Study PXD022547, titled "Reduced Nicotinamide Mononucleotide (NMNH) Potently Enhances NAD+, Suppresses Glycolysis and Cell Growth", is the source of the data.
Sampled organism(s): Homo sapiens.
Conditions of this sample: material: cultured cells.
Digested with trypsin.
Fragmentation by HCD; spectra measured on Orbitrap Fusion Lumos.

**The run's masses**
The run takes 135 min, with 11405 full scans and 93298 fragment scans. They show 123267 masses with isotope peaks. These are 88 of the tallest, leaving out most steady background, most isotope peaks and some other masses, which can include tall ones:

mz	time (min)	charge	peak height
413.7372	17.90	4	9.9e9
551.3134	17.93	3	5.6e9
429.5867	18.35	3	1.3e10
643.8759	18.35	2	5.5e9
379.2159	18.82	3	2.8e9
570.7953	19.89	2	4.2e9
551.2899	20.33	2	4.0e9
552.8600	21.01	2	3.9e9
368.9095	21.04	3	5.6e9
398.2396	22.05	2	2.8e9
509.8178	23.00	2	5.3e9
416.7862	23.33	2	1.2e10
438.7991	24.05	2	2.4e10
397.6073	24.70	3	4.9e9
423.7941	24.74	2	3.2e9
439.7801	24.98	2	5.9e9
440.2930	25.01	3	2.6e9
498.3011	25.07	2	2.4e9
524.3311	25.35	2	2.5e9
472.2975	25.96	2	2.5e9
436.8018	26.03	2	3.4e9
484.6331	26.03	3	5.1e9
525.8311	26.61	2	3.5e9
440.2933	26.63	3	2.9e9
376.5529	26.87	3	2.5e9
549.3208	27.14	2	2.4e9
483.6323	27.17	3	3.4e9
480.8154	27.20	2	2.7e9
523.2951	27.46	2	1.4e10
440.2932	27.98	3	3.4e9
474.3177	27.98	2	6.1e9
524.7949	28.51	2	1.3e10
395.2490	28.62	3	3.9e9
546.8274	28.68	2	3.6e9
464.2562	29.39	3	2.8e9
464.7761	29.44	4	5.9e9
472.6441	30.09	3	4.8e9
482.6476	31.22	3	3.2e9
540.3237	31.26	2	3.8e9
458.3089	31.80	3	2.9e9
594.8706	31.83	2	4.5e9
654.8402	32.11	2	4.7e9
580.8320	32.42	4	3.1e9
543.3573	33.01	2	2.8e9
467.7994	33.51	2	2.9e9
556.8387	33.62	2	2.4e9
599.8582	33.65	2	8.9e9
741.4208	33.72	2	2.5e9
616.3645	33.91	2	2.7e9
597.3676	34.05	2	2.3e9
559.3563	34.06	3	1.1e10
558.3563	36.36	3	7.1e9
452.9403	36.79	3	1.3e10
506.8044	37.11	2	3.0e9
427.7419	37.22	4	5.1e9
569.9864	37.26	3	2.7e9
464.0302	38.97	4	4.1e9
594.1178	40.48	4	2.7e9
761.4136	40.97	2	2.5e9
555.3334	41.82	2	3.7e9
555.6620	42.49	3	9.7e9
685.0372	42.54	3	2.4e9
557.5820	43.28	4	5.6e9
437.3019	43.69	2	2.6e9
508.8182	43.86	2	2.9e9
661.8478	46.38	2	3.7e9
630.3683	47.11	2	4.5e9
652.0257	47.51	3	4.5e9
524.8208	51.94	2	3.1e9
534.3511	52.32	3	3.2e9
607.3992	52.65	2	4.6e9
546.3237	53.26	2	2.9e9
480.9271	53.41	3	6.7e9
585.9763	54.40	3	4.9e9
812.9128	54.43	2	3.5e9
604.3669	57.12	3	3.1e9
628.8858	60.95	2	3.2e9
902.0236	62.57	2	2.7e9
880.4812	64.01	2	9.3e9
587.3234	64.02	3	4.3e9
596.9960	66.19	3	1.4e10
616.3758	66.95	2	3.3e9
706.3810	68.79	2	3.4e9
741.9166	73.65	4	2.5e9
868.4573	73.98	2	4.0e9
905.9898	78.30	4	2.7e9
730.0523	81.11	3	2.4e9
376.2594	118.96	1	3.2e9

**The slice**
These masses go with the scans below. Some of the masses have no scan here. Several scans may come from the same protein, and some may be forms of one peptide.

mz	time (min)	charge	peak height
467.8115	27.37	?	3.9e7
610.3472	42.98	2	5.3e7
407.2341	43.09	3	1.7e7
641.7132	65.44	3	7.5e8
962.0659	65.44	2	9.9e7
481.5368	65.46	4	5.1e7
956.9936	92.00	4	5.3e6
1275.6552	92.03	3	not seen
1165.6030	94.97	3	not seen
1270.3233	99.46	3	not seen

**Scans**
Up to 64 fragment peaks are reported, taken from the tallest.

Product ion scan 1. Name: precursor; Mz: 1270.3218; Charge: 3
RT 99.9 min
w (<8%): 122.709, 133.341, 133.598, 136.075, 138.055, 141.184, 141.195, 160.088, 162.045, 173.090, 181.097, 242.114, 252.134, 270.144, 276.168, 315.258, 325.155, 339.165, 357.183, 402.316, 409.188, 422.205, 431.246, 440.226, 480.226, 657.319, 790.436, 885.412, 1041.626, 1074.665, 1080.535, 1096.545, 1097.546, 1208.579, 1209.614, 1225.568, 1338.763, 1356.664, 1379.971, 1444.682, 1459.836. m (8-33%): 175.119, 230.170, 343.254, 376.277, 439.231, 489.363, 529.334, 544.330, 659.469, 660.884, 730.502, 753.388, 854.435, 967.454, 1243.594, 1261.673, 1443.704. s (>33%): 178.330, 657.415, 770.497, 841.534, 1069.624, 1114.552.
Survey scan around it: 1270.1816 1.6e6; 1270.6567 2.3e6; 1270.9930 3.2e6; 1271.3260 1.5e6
Candidates:
1. [+229.1629]-NSLLIAPMPTASTAQILGNNESIEPYTSNIYTR, secure, 99%
Protein: Ribonucleoside-diphosphate reductase large subunit (RRM1, P23921)
Matched peaks:
136.075	imm Y
175.119	y1
230.170	intact tag
252.134	PTA-H2O internal
270.144	PTA internal
276.168	y2
422.205	y3-NH3
431.246	b2
439.231	y3
544.330	b3
657.415	b4
753.388	y6
770.497	b5
841.534	b6
854.435	y7
1041.626	a8
1069.624	b8
1096.545	y9-H2O
1097.546	y9-H2O 13C
1114.552	y9
1243.594	y10
1338.763	b11
1356.664	y11
1443.704	y12

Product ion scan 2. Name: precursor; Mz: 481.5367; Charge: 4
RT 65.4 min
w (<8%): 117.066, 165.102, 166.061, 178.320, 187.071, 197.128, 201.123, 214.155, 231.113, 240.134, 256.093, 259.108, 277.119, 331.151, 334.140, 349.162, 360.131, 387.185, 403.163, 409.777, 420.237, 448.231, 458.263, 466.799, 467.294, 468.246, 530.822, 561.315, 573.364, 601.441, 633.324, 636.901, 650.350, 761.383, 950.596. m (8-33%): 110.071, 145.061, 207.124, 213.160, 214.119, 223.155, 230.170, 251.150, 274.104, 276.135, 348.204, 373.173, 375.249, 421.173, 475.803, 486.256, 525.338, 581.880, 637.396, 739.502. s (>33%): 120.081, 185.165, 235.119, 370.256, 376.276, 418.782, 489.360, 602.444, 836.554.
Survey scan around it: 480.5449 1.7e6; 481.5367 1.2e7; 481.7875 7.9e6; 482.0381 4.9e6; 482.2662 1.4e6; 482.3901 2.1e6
Candidates:
1. VLSGEFQIVNPHLLK[+229.1629], secure, 99%
Protein: Ribonucleoside-diphosphate reductase large subunit (RRM1, P23921)
Matched peaks:
110.071	imm H
117.066	SG-CO internal
120.081	imm F
145.061	SG internal
185.165	a2
187.071	GE internal
201.123	LS internal
207.124	PH-CO internal
213.160	b2
214.119	VN internal
223.155	HL-CO internal
230.170	intact tag
235.119	PH internal
251.150	HL internal
256.093	SGE-H2O internal
259.108	EF-H2O internal
274.104	SGE internal
276.135	FQ internal
277.119	EF internal
334.140	GEF internal
348.204	PHL internal
349.162	NPH internal
370.256	y4²⁺
376.276	y1
387.185	LSGE internal
418.782	y5²⁺
421.173	SGEF internal
448.231	VNPH internal
458.263	a5
467.294	y6-NH3²⁺
468.246	b5-H2O
475.803	y6²⁺
486.256	b5
489.360	y2
525.338	y7²⁺
573.364	y8-NH3²⁺
581.880	y8²⁺
602.444	y3
633.324	b6
637.396	y9-NH3²⁺
739.502	y4
761.383	b7
836.554	y5
950.596	y6

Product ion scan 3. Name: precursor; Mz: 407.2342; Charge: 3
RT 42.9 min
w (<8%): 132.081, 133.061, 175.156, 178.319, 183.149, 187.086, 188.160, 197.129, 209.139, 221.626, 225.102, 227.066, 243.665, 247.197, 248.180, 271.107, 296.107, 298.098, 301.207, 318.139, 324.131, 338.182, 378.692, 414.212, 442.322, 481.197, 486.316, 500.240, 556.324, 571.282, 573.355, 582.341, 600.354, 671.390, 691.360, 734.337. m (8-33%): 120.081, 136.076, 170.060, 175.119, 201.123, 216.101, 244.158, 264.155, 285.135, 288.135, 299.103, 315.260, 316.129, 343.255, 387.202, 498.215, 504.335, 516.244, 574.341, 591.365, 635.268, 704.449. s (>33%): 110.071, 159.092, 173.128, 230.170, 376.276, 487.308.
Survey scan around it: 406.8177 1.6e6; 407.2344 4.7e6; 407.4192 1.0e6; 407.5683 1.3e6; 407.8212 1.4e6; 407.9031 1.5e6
Candidates:
1. TVWEISQK[+229.1629], secure, 99%
Protein: Ribonucleoside-diphosphate reductase large subunit (RRM1, P23921)
Matched peaks:
159.092	imm W
173.128	a2
201.123	b2
230.170	intact tag
244.158	y2-NH3²⁺
288.135	WE-CO internal
316.129	WE internal
376.276	y1
387.202	b3
487.308	y2-NH3
504.335	y2
516.244	b4
573.355	y3-H2O
574.341	y3-NH3
591.365	y3
704.449	y4

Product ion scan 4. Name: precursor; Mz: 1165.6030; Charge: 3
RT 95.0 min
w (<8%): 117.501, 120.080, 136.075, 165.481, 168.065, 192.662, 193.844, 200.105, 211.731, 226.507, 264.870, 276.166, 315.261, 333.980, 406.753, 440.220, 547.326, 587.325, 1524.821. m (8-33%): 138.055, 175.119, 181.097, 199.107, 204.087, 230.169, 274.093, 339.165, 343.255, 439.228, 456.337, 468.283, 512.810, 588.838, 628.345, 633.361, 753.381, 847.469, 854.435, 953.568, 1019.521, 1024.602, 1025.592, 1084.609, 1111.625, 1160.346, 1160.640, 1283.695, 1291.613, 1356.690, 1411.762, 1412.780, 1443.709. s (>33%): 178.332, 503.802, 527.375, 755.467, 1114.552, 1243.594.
Compared with scan 1, the neutral mass is about 314.16 Da lighter. The peaks in common include scan 1's y1, y2, y3, y6, y7, y9, y10 and y12. Moved by the same mass: scan 1's b4 to 343.255 (b1 here), b5 to 456.337 (b2 here), b6 to 527.375 (b3 here), b8 to 755.467 (b5 here), b11 to 1024.602 (b8 here).
Candidates:
1. [+229.1629]-LIAPMPTASTAQILGNNESIEPYTSNIYTR, secure, 99%
Protein: Ribonucleoside-diphosphate reductase large subunit (RRM1, P23921)
Matched peaks:
136.075	imm Y
175.119	y1
181.097	PT-H2O internal
199.107	PT internal
200.105	AQ internal
230.169	intact tag
276.166	y2
315.261	a1
343.255	b1
439.228	y3
456.337	b2
527.375	b3
753.381	y6
755.467	b5
854.435	y7
953.568	b7
1024.602	b8
1114.552	y9
1243.594	y10
1443.709	y12

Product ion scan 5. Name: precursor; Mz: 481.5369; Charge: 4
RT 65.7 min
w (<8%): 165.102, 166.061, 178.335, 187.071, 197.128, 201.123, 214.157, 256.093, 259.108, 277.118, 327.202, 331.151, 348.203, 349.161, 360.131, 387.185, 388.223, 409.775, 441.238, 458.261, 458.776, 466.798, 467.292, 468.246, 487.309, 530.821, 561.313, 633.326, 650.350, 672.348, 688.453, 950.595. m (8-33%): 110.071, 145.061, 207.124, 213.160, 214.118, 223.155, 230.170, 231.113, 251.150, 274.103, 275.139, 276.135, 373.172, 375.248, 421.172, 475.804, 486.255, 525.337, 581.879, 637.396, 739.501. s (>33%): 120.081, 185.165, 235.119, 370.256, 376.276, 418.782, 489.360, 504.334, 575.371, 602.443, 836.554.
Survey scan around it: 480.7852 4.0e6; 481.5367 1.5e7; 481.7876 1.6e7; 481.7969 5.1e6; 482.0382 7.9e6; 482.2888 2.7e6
The same precursor as scan 2 and at about the same time. Shared peaks include that scan's y4, y4²⁺, y5, y5²⁺, y6, y6²⁺, y7²⁺ and y8²⁺.
Candidates:
1. VLSGEFQIVNPHLLK[+229.1629], secure, 99%
Protein: Ribonucleoside-diphosphate reductase large subunit (RRM1, P23921)
Matched peaks:
110.071	imm H
120.081	imm F
145.061	SG internal
185.165	a2
187.071	GE internal
201.123	LS internal
207.124	PH-CO internal
213.160	b2
214.118	VN internal
223.155	HL-CO internal
230.170	intact tag
235.119	PH internal
251.150	HL internal
256.093	SGE-H2O internal
259.108	EF-H2O internal
274.103	SGE internal
276.135	FQ internal
277.118	EF internal
327.202	IVN internal
348.203	PHL internal
349.161	NPH internal
370.256	y4²⁺
376.276	y1
387.185	LSGE internal
418.782	y5²⁺
421.172	SGEF internal
458.261	a5
467.292	y6-NH3²⁺
468.246	b5-H2O
475.804	y6²⁺
486.255	b5
489.360	y2
525.337	y7²⁺
581.879	y8²⁺
602.443	y3
633.326	b6
637.396	y9-NH3²⁺
739.501	y4
836.554	y5
950.595	y6

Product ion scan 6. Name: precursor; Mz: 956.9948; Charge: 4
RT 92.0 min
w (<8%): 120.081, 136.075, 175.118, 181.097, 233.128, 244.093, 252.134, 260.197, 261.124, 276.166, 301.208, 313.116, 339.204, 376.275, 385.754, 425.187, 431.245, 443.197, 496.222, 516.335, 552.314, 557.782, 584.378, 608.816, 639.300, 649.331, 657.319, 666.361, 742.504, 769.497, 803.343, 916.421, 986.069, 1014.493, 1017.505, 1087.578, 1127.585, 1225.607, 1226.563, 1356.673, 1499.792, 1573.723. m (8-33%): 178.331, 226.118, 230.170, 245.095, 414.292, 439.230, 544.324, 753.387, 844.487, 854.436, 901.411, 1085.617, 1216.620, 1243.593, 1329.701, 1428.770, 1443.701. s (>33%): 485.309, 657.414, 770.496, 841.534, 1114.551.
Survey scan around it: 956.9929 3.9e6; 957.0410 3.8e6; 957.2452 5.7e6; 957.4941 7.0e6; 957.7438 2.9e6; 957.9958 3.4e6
Against scan 1, this peptide measures about 16.01 Da heavier. Shared peaks include that scan's y2, y3, y6, y7, y9, y10, y11 and y12. Moved by the same mass: that scan's b8 to 1085.617.
Candidates:
1. [+229.1629]-NSLLIAPM[+15.9949]PTASTAQILGNNESIEPYTSNIYTR, secure, 99%
Protein: Ribonucleoside-diphosphate reductase large subunit (RRM1, P23921)
Matched peaks:
136.075	imm Y
175.118	y1
230.170	intact tag
233.128	PY-CO internal
244.093	NE internal
245.095	PM[+15.9949] internal
261.124	PY internal
276.166	y2
431.245	b2
439.230	y3
443.197	PM[+15.9949]PT internal
516.335	a3
544.324	b3
552.314	y4
557.782	y9²⁺
649.331	y5-NH3
657.414	b4
666.361	y5
742.504	a5
753.387	y6
770.496	b5
841.534	b6
854.436	y7
1017.505	y8
1085.617	b8
1114.551	y9
1226.563	y10-NH3
1243.593	y10
1356.673	y11
1443.701	y12

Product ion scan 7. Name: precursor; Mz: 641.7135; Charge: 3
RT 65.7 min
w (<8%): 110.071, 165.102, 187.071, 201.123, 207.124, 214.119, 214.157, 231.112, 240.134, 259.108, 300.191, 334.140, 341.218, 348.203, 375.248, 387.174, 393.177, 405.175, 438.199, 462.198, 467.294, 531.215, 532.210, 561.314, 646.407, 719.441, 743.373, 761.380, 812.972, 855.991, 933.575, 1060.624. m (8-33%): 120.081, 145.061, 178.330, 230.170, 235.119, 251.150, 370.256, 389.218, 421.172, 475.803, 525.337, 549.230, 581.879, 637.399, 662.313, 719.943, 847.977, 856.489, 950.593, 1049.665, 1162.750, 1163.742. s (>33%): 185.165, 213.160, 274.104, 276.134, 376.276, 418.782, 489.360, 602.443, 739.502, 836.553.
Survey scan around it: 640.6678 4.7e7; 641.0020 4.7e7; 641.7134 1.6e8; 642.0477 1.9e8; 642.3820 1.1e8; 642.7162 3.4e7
Same neutral mass as scan 5, at another charge and at about the same time. The peaks in common include scan 5's y4, y4²⁺, y5, y5²⁺, y6, y6²⁺, y7²⁺ and y8²⁺.
Candidates:
1. VLSGEFQIVNPHLLK[+229.1629], secure, 99%
Protein: Ribonucleoside-diphosphate reductase large subunit (RRM1, P23921)
Matched peaks:
110.071	imm H
120.081	imm F
145.061	SG internal
185.165	a2
187.071	GE internal
201.123	LS internal
207.124	PH-CO internal
213.160	b2
214.119	VN internal
230.170	intact tag
235.119	PH internal
251.150	HL internal
274.104	SGE internal
276.134	FQ internal
300.191	b3
334.140	GEF internal
341.218	QIV internal
348.203	PHL internal
370.256	y4²⁺
376.276	y1
389.218	FQI internal
405.175	EFQ internal
418.782	y5²⁺
421.172	SGEF internal
462.198	GEFQ internal
467.294	y6-NH3²⁺
475.803	y6²⁺
489.360	y2
525.337	y7²⁺
581.879	y8²⁺
602.443	y3
637.399	y9-NH3²⁺
719.441	y10²⁺
739.502	y4
743.373	b7-H2O
761.380	b7
836.553	y5
855.991	y13²⁺
933.575	y6-NH3
950.593	y6
1049.665	y7
1162.750	y8

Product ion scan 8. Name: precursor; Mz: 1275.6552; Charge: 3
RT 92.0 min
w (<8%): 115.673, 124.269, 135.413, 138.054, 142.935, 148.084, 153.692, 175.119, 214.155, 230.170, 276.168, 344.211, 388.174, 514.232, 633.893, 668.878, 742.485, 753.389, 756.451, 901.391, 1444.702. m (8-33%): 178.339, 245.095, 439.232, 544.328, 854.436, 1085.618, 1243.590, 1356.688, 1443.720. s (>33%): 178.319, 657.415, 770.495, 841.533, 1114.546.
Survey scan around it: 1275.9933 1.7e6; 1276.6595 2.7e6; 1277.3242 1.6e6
Same neutral mass as scan 6, in a different charge state and at about the same time. The peaks in common include that scan's y2, y3, y6, y7, y9, y10, y11 and y12.
Candidates:
1. [+229.1629]-NSLLIAPM[+15.9949]PTASTAQILGNNESIEPYTSNIYTR, probable, 90%
Protein: Ribonucleoside-diphosphate reductase large subunit (RRM1, P23921)
Matched peaks:
175.119	y1
230.170	intact tag
245.095	PM[+15.9949] internal
276.168	y2
344.211	b1
439.232	y3
514.232	PM[+15.9949]PTA internal
544.328	b3
657.415	b4
753.389	y6
770.495	b5
841.533	b6
854.436	y7
1085.618	b8
1114.546	y9
1243.590	y10
1356.688	y11
1443.720	y12

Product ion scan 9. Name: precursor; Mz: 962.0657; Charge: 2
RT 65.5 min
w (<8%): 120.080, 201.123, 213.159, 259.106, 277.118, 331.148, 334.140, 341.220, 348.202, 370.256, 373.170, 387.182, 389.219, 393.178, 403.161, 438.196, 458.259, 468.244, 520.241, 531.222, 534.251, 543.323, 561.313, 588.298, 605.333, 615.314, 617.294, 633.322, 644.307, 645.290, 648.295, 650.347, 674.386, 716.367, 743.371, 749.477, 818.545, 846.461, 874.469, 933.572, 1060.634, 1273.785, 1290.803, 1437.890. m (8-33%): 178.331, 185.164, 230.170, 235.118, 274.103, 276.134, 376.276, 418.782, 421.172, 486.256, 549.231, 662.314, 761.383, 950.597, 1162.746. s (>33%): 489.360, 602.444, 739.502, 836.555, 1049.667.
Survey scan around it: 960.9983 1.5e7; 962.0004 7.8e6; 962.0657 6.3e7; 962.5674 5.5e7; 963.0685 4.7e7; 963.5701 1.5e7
The same neutral mass as scan 2, in a different charge state and at about the same time. Shared peaks include that scan's b6, b7, y1, y2, y3, y4, y5 and y6.
Candidates:
1. VLSGEFQIVNPHLLK[+229.1629], secure, 99%
Protein: Ribonucleoside-diphosphate reductase large subunit (RRM1, P23921)
Matched peaks:
120.080	imm F
185.164	a2
201.123	LS internal
213.159	b2
230.170	intact tag
235.118	PH internal
259.106	EF-H2O internal
274.103	SGE internal
276.134	FQ internal
277.118	EF internal
334.140	GEF internal
341.220	QIV internal
348.202	PHL internal
376.276	y1
389.219	FQI internal
421.172	SGEF internal
458.259	a5
468.244	b5-H2O
486.256	b5
489.360	y2
602.444	y3
605.333	a6
615.314	b6-H2O
633.322	b6
739.502	y4
743.371	b7-H2O
761.383	b7
836.555	y5
874.469	b8
933.572	y6-NH3
950.597	y6
1049.667	y7
1162.746	y8
1273.785	y9-NH3
1290.803	y9
1437.890	y10

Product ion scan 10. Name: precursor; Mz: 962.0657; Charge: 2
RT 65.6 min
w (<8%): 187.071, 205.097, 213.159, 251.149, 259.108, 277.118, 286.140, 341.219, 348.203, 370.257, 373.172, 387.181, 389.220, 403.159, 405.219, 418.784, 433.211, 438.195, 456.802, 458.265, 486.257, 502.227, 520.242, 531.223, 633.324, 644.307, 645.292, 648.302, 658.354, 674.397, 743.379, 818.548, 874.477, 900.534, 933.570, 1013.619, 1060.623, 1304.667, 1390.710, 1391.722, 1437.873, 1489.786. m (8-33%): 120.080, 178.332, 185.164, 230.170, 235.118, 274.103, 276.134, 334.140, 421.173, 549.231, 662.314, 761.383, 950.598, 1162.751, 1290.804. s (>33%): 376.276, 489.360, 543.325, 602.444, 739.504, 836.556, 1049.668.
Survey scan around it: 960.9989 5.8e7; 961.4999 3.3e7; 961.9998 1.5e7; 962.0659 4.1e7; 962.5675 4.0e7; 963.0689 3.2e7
The same precursor as scan 9 and at about the same time. Recurring here: that scan's y3, y4, y5, y6, y7, y8, y9 and y10.
Candidates:
1. VLSGEFQIVNPHLLK[+229.1629], secure, 99%
Protein: Ribonucleoside-diphosphate reductase large subunit (RRM1, P23921)
Matched peaks:
120.080	imm F
185.164	a2
187.071	GE internal
213.159	b2
230.170	intact tag
235.118	PH internal
251.149	HL internal
259.108	EF-H2O internal
274.103	SGE internal
276.134	FQ internal
277.118	EF internal
334.140	GEF internal
341.219	QIV internal
348.203	PHL internal
376.276	y1
389.220	FQI internal
421.173	SGEF internal
486.257	b5
489.360	y2
602.444	y3
633.324	b6
739.504	y4
743.379	b7-H2O
761.383	b7
836.556	y5
933.570	y6-NH3
950.598	y6
1049.668	y7
1162.751	y8
1290.804	y9
1304.667	b12-NH3
1437.873	y10

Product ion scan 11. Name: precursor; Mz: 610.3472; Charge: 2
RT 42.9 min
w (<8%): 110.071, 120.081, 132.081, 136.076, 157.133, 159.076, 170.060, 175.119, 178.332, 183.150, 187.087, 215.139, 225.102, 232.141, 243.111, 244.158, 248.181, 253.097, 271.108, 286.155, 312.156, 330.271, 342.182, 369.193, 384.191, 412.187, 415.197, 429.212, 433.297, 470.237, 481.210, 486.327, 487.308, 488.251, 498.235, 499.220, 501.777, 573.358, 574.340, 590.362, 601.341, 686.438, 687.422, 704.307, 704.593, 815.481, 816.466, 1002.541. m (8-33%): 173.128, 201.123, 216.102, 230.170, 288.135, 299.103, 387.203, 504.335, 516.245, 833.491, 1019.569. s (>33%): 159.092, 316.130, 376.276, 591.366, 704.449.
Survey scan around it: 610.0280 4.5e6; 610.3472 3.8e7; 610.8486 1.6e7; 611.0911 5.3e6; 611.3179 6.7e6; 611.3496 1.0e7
Same neutral mass as scan 3, at another charge and at about the same time. The peaks in common include scan 3's b2, b3, b4, y1, y2, y3 and y4.
Candidates:
1. TVWEISQK[+229.1629], secure, 99%
Protein: Ribonucleoside-diphosphate reductase large subunit (RRM1, P23921)
Matched peaks:
159.092	imm W
173.128	a2
201.123	b2
230.170	intact tag
286.155	VW internal
288.135	WE-CO internal
316.130	WE internal
369.193	b3-H2O
376.276	y1
387.203	b3
415.197	VWE internal
429.212	WEI internal
486.327	y2-H2O
487.308	y2-NH3
488.251	a4
498.235	b4-H2O
501.777	y6-NH3²⁺
504.335	y2
516.245	b4
573.358	y3-H2O
574.340	y3-NH3
591.366	y3
601.341	precursor-H2O²⁺
686.438	y4-H2O
687.422	y4-NH3
704.449	y4
815.481	y5-H2O
816.466	y5-NH3
833.491	y5
1002.541	y6-NH3
1019.569	y6

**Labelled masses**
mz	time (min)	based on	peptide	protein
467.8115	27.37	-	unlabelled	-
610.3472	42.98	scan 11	TVWEISQK[+229.1629]	RRM1
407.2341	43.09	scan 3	TVWEISQK[+229.1629]	RRM1
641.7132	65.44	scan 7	VLSGEFQIVNPHLLK[+229.1629]	RRM1
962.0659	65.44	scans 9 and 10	VLSGEFQIVNPHLLK[+229.1629]	RRM1
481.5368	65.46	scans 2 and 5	VLSGEFQIVNPHLLK[+229.1629]	RRM1
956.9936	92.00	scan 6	[+229.1629]-NSLLIAPM[+15.9949]PTASTAQILGNNESIEPYTSNIYTR	RRM1
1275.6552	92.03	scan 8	[+229.1629]-NSLLIAPM[+15.9949]PTASTAQILGNNESIEPYTSNIYTR	RRM1
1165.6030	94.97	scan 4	[+229.1629]-LIAPMPTASTAQILGNNESIEPYTSNIYTR	RRM1
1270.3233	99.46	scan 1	[+229.1629]-NSLLIAPMPTASTAQILGNNESIEPYTSNIYTR	RRM1

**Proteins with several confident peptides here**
- Scans 1, 2, 3, 4, 5, 6, 7, 8, 9, 10 and 11: 4 peptides of Ribonucleoside-diphosphate reductase large subunit (RRM1, P23921). These scans cover residues 595-627, 629-643 and 682-689 of its 792 residues.